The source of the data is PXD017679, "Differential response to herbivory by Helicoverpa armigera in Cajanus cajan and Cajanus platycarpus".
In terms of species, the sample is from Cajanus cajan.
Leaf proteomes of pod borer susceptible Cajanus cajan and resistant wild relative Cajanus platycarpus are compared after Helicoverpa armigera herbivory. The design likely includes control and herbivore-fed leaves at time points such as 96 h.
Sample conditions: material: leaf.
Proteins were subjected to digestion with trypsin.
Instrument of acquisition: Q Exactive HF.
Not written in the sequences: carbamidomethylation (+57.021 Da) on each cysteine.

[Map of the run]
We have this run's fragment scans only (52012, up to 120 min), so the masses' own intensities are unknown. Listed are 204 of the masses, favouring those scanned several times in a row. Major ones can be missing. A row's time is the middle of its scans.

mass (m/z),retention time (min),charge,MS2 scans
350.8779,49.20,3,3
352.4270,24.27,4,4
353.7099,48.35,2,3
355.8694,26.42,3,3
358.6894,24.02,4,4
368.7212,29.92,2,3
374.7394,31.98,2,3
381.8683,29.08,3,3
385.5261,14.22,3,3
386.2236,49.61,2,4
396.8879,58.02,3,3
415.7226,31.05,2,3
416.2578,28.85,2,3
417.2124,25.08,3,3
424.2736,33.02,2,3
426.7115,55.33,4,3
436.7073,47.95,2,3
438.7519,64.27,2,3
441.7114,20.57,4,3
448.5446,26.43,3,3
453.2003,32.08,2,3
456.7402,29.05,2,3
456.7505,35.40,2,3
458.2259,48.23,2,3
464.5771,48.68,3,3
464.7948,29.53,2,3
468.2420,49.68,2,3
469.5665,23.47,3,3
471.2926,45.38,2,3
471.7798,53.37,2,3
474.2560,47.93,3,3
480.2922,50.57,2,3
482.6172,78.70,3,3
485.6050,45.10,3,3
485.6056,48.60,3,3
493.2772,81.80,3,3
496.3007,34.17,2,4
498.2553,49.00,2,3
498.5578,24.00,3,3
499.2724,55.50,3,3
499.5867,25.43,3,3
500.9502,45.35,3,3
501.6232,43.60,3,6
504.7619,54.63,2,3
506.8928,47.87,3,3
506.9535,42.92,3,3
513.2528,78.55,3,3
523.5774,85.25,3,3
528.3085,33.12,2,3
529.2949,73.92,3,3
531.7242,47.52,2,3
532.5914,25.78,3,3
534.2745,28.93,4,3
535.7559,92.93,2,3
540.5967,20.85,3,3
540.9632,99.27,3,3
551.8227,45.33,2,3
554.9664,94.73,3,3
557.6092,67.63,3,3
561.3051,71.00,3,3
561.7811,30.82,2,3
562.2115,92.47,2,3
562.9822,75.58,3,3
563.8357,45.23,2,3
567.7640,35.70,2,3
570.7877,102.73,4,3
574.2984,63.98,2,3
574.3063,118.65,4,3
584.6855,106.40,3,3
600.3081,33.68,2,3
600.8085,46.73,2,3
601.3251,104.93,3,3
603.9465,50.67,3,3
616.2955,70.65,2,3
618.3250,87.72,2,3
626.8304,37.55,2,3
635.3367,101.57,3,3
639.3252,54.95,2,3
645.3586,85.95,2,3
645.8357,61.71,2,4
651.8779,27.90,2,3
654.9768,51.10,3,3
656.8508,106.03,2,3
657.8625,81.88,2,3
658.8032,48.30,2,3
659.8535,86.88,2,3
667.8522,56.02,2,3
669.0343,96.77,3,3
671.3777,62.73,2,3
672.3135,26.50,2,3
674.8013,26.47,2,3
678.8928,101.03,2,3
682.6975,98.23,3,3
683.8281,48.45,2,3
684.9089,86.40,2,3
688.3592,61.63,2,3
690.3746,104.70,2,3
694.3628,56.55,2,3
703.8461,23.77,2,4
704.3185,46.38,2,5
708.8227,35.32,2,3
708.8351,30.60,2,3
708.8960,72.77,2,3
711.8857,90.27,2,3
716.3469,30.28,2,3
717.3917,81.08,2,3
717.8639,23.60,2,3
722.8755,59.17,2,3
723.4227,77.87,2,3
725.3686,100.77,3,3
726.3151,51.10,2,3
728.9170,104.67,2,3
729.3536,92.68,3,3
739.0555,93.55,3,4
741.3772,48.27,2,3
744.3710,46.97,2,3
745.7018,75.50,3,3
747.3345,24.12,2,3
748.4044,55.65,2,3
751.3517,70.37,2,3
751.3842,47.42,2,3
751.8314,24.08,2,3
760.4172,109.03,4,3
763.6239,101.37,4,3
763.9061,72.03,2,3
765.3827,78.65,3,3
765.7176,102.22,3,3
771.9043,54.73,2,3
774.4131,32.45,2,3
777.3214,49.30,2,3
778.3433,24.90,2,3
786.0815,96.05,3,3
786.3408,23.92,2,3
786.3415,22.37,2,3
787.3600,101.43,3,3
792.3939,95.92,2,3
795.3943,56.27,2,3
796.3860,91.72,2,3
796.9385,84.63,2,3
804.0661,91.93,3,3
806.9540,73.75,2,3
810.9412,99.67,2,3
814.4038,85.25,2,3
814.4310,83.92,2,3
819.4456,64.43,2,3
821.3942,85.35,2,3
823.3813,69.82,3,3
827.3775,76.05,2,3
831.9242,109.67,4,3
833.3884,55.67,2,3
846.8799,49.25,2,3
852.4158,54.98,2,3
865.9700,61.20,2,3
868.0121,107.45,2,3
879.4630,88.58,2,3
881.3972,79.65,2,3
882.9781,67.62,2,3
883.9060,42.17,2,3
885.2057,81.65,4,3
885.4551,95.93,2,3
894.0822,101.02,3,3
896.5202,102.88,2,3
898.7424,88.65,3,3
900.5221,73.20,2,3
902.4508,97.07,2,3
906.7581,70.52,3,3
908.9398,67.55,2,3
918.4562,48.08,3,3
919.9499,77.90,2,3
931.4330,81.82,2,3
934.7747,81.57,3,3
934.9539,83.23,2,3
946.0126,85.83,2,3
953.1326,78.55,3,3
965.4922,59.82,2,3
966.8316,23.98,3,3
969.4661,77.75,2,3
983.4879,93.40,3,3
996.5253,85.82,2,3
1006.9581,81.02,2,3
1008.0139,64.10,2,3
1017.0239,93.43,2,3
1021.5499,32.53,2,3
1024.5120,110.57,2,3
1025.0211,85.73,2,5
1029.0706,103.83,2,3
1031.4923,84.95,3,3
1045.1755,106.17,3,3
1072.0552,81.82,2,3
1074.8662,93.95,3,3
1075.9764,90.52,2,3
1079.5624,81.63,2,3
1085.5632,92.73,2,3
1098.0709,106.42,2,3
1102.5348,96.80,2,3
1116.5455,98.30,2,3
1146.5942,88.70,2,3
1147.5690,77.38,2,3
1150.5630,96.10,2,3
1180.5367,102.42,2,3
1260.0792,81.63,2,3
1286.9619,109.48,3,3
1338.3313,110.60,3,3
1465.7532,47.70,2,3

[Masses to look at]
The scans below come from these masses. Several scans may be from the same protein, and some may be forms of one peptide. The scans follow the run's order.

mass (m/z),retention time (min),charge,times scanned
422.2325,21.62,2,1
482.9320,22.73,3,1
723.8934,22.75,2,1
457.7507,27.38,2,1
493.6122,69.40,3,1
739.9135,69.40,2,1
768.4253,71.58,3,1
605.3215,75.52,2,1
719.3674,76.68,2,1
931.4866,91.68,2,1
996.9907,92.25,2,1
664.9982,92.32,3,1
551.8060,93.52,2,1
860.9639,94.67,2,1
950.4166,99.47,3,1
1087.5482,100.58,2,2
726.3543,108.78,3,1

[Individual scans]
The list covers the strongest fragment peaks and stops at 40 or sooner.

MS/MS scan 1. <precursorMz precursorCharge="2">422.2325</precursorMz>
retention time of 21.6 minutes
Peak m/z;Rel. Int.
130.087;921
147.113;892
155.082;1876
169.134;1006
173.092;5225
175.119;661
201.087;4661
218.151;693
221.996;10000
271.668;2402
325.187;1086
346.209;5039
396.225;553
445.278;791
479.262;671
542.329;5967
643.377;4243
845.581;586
Interpreted peaks:
147.11	y1
218.15	y2
346.21	y4
445.28	y5
542.33	y6
271.67	y6²⁺
643.38	y7
201.09	b2
130.09	y1-NH3
173.09	a2
325.19	internal-PVGA
396.23	internal-PVGAA
Leading candidate: AETPVGAAK 0.99
From: Phosphoribulokinase (KK1_000611, A0A151SI13)

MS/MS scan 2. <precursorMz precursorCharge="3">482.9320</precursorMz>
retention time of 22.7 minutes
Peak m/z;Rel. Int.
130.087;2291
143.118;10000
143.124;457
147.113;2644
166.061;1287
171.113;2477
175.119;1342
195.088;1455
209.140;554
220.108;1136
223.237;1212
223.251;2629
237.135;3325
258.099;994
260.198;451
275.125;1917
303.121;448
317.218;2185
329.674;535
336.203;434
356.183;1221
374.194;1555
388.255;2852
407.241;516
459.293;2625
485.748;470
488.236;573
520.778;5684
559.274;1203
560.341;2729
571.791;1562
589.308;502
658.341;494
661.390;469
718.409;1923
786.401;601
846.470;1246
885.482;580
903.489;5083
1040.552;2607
Interpreted peaks:
147.11	y1
260.20	y2
317.22	y3
388.26	y4
459.29	y5
560.34	y6
661.39	y7
718.41	y8
846.47	y10
903.49	y11
1040.55	y12
520.78	y12²⁺
589.31	y13²⁺
171.11	b2
407.24	b4
658.34	b7
329.67	b7²⁺
786.40	b9
130.09	y1-NH3
885.48	y11-H2O
485.75	b11-H2O²⁺
143.12	a2
195.09	internal-HG
209.14	internal-VH-CO
237.14	internal-VH
275.13	internal-HH
336.20	internal-VVH
374.19	internal-VHH
Leading candidate: AVVHHGGAGTTAAGLK 0.99
From: Retrovirus-related Pol polyprotein from transposon 297 family (KK1_024899, A0A151SEL3)

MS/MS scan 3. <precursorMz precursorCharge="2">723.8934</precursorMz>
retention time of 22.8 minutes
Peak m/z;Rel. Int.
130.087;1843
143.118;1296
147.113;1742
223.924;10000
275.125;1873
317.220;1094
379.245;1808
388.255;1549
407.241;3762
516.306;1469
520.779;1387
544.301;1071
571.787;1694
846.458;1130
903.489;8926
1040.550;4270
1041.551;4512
Same neutral mass as scan 2, in a different charge state and at about the same time. Recurring here: scan 2's b4, y1, y3, y4, y11, y12 and y12²⁺.
Interpreted peaks:
147.11	y1
317.22	y3
388.26	y4
903.49	y11
1040.55	y12
520.78	y12²⁺
407.24	b4
544.30	b5
130.09	y1-NH3
143.12	a2
379.25	a4
516.31	a5
275.13	internal-HH
1041.55	y12 isotope
Leading candidate: AVVHHGGAGTTAAGLK 0.90
From: Retrovirus-related Pol polyprotein from transposon 297 family (KK1_024899, A0A151SEL3)

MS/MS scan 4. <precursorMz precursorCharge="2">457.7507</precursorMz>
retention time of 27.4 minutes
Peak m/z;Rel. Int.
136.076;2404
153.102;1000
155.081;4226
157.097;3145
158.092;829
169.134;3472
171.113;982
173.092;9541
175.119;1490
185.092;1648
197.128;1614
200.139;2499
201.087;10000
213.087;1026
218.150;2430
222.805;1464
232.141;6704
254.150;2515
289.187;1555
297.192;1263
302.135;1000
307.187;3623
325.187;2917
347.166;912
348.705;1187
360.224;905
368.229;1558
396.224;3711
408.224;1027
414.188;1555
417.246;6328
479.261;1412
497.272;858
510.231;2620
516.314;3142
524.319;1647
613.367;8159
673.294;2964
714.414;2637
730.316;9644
Relative to scan 1, the neutral mass is about 71.04 Da heavier. The peaks in common include that scan's b2. Shifted by that mass: that scan's y1 to 218.15 (y2 here), y2 to 289.19 (y3 here), y4 to 417.25 (y5 here), y5 to 516.31 (y6 here), y6 to 613.37 (y7 here).
Interpreted peaks:
218.15	y2
289.19	y3
360.22	y4
417.25	y5
516.31	y6
613.37	y7
307.19	y7²⁺
714.41	y8
201.09	b2
302.14	b3
200.14	y2-H2O
348.71	y8-H2O²⁺
173.09	a2
157.10	internal-VG
169.13	internal-PV-CO
197.13	internal-PV
254.15	internal-PVG
325.19	internal-PVGA
396.22	internal-PVGAA
524.32	internal-PVGAAK
Leading candidate: AETPVGAAKA 0.99
From: Phosphoribulokinase (KK1_000611, A0A151SI13)
Further peaks fit a co-eluting peptide: SPGYYDGR/2 at m/z 457.70, with y1 175.12, b2 185.09, y2 232.14, y3 347.17, y4 510.23, y5 673.29, y6 730.32

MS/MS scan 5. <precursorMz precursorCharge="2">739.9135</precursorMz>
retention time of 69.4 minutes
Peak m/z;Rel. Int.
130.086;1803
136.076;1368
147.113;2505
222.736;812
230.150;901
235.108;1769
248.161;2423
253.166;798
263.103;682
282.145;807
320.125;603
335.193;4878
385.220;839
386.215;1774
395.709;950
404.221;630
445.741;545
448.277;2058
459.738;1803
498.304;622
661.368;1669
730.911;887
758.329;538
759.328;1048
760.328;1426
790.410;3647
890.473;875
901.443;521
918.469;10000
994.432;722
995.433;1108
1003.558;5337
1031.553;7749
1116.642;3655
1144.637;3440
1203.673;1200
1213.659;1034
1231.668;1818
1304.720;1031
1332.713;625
Interpreted peaks:
147.11	y1
248.16	y2
335.19	y3
448.28	y4
385.22	b3
498.30	b4
661.37	b5
790.41	b6
395.71	b6²⁺
918.47	b7
459.74	b7²⁺
1031.55	b8
1144.64	b9
1231.67	b10
1332.71	b11
130.09	y1-NH3
230.15	y2-H2O
253.17	b2-NH3
901.44	b7-NH3
1213.66	b10-H2O
890.47	a7
1003.56	a8
1116.64	a9
1203.67	a10
1304.72	a11
730.91	p-H2O²⁺
136.08	immonium Y
Leading candidate: IRDLYEQIISTK 0.99
From: Phosphoribulokinase (KK1_000611, A0A151SI13)

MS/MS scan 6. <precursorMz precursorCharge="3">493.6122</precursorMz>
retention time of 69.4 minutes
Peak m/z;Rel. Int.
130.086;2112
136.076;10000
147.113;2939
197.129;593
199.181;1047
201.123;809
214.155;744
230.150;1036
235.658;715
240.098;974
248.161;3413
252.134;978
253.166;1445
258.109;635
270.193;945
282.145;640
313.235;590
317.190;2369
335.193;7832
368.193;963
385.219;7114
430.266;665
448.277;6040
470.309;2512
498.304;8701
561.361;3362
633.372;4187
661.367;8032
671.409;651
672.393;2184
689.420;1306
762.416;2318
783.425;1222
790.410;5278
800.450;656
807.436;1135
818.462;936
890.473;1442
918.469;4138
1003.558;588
Same neutral mass as scan 5, in a different charge state and at about the same time. Recurring here: that scan's b4, b5, b6, b7, y1, y2, y3 and y4.
Interpreted peaks:
147.11	y1
248.16	y2
335.19	y3
448.28	y4
561.36	y5
689.42	y6
818.46	y7
270.19	b2
385.22	b3
498.30	b4
661.37	b5
790.41	b6
918.47	b7
130.09	y1-NH3
230.15	y2-H2O
430.27	y4-H2O
671.41	y6-H2O
672.39	y6-NH3
800.45	y7-H2O
253.17	b2-NH3
368.19	b3-NH3
470.31	a4
633.37	a5
762.42	a6
890.47	a7
201.12	internal-IS
240.10	internal-EQ-H2O
258.11	internal-EQ
136.08	immonium Y
Leading candidate: IRDLYEQIISTK 0.99
From: Phosphoribulokinase (KK1_000611, A0A151SI13)

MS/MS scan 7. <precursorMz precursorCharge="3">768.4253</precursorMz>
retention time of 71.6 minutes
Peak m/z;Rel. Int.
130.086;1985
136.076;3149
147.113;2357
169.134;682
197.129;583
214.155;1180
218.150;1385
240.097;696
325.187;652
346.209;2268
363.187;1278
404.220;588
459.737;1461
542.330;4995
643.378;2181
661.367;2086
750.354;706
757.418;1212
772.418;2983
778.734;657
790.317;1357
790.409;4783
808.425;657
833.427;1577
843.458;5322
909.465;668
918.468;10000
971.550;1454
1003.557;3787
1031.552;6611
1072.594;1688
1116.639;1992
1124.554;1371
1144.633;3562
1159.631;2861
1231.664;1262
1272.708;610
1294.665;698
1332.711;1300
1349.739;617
Against scan 6, this peptide measures about 824.44 Da heavier. Recurring here: scan 6's b5, b6, b7 and y1. Moved by the same mass: that scan's y2 to 1072.59 (y11 here), y3 to 1159.63 (y12 here), y4 to 1272.71 (y13 here).
Interpreted peaks:
147.11	y1
218.15	y2
346.21	y4
542.33	y6
643.38	y7
772.42	y8
843.46	y9
971.55	y10
1072.59	y11
1159.63	y12
1272.71	y13
661.37	b5
790.41	b6
918.47	b7
459.74	b7²⁺
1031.55	b8
1144.63	b9
1231.66	b10
1332.71	b11
130.09	y1-NH3
1003.56	a8
1116.64	a9
169.13	internal-PV-CO
197.13	internal-PV
325.19	internal-PVGA
136.08	immonium Y
Leading candidate: IRDLYEQIISTKAETPVGAAK 0.99
From: Phosphoribulokinase (KK1_000611, A0A151SI13)

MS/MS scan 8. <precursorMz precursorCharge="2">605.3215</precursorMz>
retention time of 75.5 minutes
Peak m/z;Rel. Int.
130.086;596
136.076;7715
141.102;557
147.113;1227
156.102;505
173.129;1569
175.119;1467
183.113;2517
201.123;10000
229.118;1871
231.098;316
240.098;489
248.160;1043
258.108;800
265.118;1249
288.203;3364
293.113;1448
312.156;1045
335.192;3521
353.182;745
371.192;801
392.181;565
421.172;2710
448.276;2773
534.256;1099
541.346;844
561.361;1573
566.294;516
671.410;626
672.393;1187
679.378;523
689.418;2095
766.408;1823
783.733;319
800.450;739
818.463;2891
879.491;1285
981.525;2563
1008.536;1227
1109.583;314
Relative to scan 5, the neutral mass is about 269.18 Da lighter. Recurring here: that scan's y1, y2, y3 and y4. Shifted by that mass: scan 5's b4 to 229.12 (b2 here), b5 to 392.18 (b3 here).
Interpreted peaks:
147.11	y1
248.16	y2
335.19	y3
448.28	y4
561.36	y5
689.42	y6
818.46	y7
981.53	y8
229.12	b2
392.18	b3
130.09	y1-NH3
671.41	y6-H2O
672.39	y6-NH3
800.45	y7-H2O
201.12	a2
240.10	internal-EQ-H2O
258.11	internal-EQ
265.12	internal-YE-CO
293.11	internal-YE
353.18	internal-EQI-H2O
371.19	internal-EQI
421.17	internal-YEQ
534.26	internal-LYEQ
136.08	immonium Y
Leading candidate: DLYEQIISTK 0.99
From: Phosphoribulokinase (KK1_000611, A0A151SI13)

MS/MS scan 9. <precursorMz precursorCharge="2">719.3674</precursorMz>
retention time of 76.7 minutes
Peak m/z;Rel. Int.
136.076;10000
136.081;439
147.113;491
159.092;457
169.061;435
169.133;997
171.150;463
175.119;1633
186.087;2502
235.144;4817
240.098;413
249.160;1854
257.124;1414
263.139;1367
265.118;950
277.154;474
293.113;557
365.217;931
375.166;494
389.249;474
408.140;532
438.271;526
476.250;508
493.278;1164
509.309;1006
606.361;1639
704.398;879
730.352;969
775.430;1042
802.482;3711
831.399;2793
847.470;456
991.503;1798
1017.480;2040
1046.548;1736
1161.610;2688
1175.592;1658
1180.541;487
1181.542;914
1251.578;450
Interpreted peaks:
147.11	y1
365.22	y3
493.28	y4
606.36	y5
802.48	y7
1046.55	y9
1175.59	y10
263.14	b2
277.15	y2-NH3
476.25	y4-NH3
235.14	a2
265.12	internal-YE-CO
293.11	internal-YE
408.14	internal-YED
438.27	internal-PVLQ
509.31	internal-PVLQA
136.08	immonium Y
Leading candidate: VYEDEPVLQAFK 0.99
From: SNF1-related protein kinase regulatory subunit gamma 1 (KK1_008762, A0A151TR93)

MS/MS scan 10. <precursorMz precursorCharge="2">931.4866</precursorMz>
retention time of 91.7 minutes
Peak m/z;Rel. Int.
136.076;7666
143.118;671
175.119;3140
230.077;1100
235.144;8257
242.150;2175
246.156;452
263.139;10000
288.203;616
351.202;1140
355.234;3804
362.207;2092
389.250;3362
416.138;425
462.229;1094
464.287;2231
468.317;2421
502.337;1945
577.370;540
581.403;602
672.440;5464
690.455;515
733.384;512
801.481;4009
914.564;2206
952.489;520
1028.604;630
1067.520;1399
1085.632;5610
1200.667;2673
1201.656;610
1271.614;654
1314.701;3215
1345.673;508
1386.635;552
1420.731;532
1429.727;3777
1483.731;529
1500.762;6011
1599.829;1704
Interpreted peaks:
175.12	y1
288.20	y2
389.25	y3
502.34	y4
672.44	y6
801.48	y7
914.56	y8
1028.60	y9
1085.63	y10
1200.67	y11
1314.70	y12
1429.73	y13
1500.76	y14
1599.83	y15
263.14	b2
362.21	b3
1483.73	y14-NH3
235.14	a2
230.08	internal-DN
416.14	internal-ADND
136.08	immonium Y
Leading candidate: VYVADNDGNLEGLITLR 0.99
From: SNF1-related protein kinase regulatory subunit gamma 1 (KK1_008762, A0A151TR93)

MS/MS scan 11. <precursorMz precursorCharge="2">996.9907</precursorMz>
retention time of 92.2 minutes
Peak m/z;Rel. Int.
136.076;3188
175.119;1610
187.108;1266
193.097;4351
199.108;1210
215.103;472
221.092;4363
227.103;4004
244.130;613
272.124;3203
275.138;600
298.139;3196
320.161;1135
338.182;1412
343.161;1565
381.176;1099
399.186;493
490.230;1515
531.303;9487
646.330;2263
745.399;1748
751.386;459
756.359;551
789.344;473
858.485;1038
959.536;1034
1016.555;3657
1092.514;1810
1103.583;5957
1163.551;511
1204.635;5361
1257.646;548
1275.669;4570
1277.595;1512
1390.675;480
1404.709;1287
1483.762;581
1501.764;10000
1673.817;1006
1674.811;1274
Interpreted peaks:
175.12	y1
338.18	y2
1092.51	y8
1163.55	y9
1277.60	y10
1390.68	y11
215.10	b2
343.16	b3
490.23	b4
187.11	a2
136.08	immonium Y
Leading candidate: DVQFLLNAPEIYHDYR 0.99
From: a variant or close relative of SNF1-related protein kinase regulatory subunit gamma 1 (KK1_008762, A0A151TR93)

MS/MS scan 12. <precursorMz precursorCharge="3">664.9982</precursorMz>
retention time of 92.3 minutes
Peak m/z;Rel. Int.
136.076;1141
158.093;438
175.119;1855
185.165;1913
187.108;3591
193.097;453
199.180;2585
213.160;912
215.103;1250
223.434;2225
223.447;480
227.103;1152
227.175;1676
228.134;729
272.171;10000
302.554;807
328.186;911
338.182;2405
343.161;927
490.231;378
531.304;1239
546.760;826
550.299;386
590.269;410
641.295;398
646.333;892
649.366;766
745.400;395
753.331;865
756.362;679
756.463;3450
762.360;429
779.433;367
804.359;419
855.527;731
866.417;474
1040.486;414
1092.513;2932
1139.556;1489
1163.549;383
The same neutral mass as scan 11, at another charge and at about the same time. Recurring here: that scan's b2, b3, b4, y1, y2, y8 and y9.
Interpreted peaks:
175.12	y1
338.18	y2
590.27	y4
753.33	y5
866.42	y6
1092.51	y8
546.76	y8²⁺
1163.55	y9
215.10	b2
343.16	b3
490.23	b4
158.09	y1-NH3
187.11	a2
136.08	immonium Y
Leading candidate: DVQFLLNAPEIYHDYR 0.99
From: a variant or close relative of SNF1-related protein kinase regulatory subunit gamma 1 (KK1_008762, A0A151TR93)

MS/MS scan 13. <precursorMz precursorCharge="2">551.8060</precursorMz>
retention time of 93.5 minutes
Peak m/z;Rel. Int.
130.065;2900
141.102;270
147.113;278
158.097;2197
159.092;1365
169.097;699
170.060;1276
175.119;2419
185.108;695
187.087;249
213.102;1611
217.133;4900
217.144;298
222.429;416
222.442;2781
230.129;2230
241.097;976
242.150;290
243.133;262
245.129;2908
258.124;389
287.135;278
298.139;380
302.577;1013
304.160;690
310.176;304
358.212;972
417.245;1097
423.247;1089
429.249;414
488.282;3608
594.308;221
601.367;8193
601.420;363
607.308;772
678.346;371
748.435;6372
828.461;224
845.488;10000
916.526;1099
Interpreted peaks:
175.12	y1
304.16	y2
417.25	y3
488.28	y4
601.37	y5
748.44	y6
845.49	y7
423.25	y7²⁺
916.53	y8
258.12	b2
287.14	y2-NH3
828.46	y7-NH3
230.13	a2
141.10	internal-AP-CO
169.10	internal-AP
217.13	internal-PF-CO
243.13	internal-LE
245.13	internal-PF
358.21	internal-PFL
429.25	internal-APFL
159.09	immonium W
Leading candidate: WAPFLALER 0.99
From: SNF1-related protein kinase regulatory subunit gamma 1 (KK1_008762, A0A151TR93)

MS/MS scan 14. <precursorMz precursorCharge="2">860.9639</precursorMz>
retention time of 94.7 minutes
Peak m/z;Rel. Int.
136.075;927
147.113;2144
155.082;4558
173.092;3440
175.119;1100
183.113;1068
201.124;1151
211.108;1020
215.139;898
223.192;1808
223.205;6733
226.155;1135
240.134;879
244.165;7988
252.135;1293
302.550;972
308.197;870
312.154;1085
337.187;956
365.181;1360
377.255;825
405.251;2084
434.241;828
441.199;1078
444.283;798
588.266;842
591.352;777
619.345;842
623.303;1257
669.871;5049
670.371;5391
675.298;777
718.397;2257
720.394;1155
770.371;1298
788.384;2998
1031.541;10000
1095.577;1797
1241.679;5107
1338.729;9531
Interpreted peaks:
147.11	y1
244.17	y2
444.28	y4
591.35	y5
720.39	y6
1031.54	y9
1241.68	y11
1338.73	y12
669.87	y12²⁺
718.40	y13²⁺
226.16	y2-H2O
211.11	b2-H2O
365.18	b4-H2O
201.12	a2
155.08	internal-GP
252.14	internal-GPP
308.20	internal-PPI
312.15	internal-PVD
405.25	internal-PPPI
441.20	internal-PVDE
588.27	internal-PVDEF
619.35	internal-PPIPVD
675.30	internal-PVDEFS
670.37	y12²⁺ isotope
Leading candidate: EVGPPPIPVDEFSLPK 0.99
From: Retrovirus-related Pol polyprotein from transposon 297 family (KK1_024899, A0A151SEL3)

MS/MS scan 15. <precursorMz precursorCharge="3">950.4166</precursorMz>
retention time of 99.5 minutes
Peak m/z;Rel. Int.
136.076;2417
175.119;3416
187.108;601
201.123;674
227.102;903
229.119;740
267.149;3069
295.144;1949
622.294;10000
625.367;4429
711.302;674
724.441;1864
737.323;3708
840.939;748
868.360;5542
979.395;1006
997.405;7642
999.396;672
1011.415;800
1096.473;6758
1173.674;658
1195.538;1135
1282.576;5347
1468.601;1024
Interpreted peaks:
175.12	y1
622.29	y5
737.32	y6
868.36	y7
997.41	y8
1096.47	y9
1195.54	y10
1282.58	y11
295.14	b2
1468.60	b12
979.40	y8-H2O
267.15	a2
187.11	internal-VS
201.12	internal-EV-CO
227.10	internal-PE
229.12	internal-EV
711.30	internal-PETYYG
136.08	immonium Y
Leading candidate: FFYGPETYYGNEVSVVEMDGQFDR 0.90
From: Phosphoribulokinase (KK1_000611, A0A151SI13)

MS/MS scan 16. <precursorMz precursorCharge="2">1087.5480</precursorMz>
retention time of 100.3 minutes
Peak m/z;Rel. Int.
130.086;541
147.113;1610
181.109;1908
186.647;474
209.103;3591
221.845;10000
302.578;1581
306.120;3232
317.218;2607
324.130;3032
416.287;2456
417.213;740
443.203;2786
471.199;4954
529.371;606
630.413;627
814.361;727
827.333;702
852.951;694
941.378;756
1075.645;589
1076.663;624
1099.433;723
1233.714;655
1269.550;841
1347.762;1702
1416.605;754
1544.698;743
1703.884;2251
Interpreted peaks:
147.11	y1
317.22	y3
416.29	y4
529.37	y5
630.41	y6
1075.65	y10
1233.71	y12
1347.76	y13
1703.88	y17
209.10	b2
324.13	b3
471.20	b4
827.33	b8
941.38	b9
1099.43	b11
1269.55	b13
1416.61	b14
130.09	y1-NH3
306.12	b3-H2O
814.36	b16-H2O²⁺
181.11	a2
443.20	a4
Leading candidate: HADFPGSN[Deamidated]NGTGLFQTIVGLK 0.90
From: Phosphoribulokinase (KK1_000611, A0A151SI13)

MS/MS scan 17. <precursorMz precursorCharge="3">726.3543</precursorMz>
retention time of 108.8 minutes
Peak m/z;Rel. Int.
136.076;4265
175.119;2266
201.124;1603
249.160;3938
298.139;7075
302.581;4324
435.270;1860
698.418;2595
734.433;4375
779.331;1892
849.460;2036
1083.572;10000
Interpreted peaks:
175.12	y1
435.27	y3
734.43	y5
849.46	y6
1083.57	y8
298.14	b3-H2O
201.12	internal-SI
136.08	immonium Y
Leading candidate: DSIYLLDNCPHDWLFLR 0.90
From: Retrovirus-related Pol polyprotein from transposon 297 family (KK1_024899, A0A151SEL3)

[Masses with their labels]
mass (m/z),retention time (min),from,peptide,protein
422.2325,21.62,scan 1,AETPVGAAK,Phosphoribulokinase (A0A151SI13)
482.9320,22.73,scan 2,AVVHHGGAGTTAAGLK,Retrovirus-related Pol polyprotein from transposon 297 family (A0A151SEL3)
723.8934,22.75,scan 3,AVVHHGGAGTTAAGLK,Retrovirus-related Pol polyprotein from transposon 297 family (A0A151SEL3)
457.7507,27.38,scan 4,AETPVGAAKA,Phosphoribulokinase (A0A151SI13)
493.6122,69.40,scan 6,IRDLYEQIISTK,Phosphoribulokinase (A0A151SI13)
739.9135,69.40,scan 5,IRDLYEQIISTK,Phosphoribulokinase (A0A151SI13)
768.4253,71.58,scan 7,IRDLYEQIISTKAETPVGAAK,Phosphoribulokinase (A0A151SI13)
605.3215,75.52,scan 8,DLYEQIISTK,Phosphoribulokinase (A0A151SI13)
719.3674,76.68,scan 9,VYEDEPVLQAFK,SNF1-related protein kinase regulatory subunit gamma 1 (A0A151TR93)
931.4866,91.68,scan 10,VYVADNDGNLEGLITLR,SNF1-related protein kinase regulatory subunit gamma 1 (A0A151TR93)
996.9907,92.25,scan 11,DVQFLLNAPEIYHDYR,a variant or close relative of SNF1-related protein kinase regulatory subunit gamma 1 (A0A151TR93)
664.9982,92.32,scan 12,DVQFLLNAPEIYHDYR,a variant or close relative of SNF1-related protein kinase regulatory subunit gamma 1 (A0A151TR93)
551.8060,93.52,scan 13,WAPFLALER,SNF1-related protein kinase regulatory subunit gamma 1 (A0A151TR93)
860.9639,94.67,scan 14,EVGPPPIPVDEFSLPK,Retrovirus-related Pol polyprotein from transposon 297 family (A0A151SEL3)
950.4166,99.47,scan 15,FFYGPETYYGNEVSVVEMDGQFDR,Phosphoribulokinase (A0A151SI13)
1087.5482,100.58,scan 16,HADFPGSN[Deamidated]NGTGLFQTIVGLK,Phosphoribulokinase (A0A151SI13)
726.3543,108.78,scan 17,DSIYLLDNCPHDWLFLR,Retrovirus-related Pol polyprotein from transposon 297 family (A0A151SEL3)

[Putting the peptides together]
- Scans 1, 4, 5, 6, 7, 8, 15 and 16: 7 peptides of Phosphoribulokinase (KK1_000611, A0A151SI13). These scans cover residues 317-340 and 369-411 of its 411 residues.
- Scans 2, 3, 14 and 17: 3 peptides of Retrovirus-related Pol polyprotein from transposon 297 family (KK1_024899, A0A151SEL3). These scans cover residues 65-81, 84-99 and 124-139 of its 560 residues.
- Scans 9, 10, 11, 12 and 13: 4 peptides of SNF1-related protein kinase regulatory subunit gamma 1 (KK1_008762, A0A151TR93) or of its close relatives.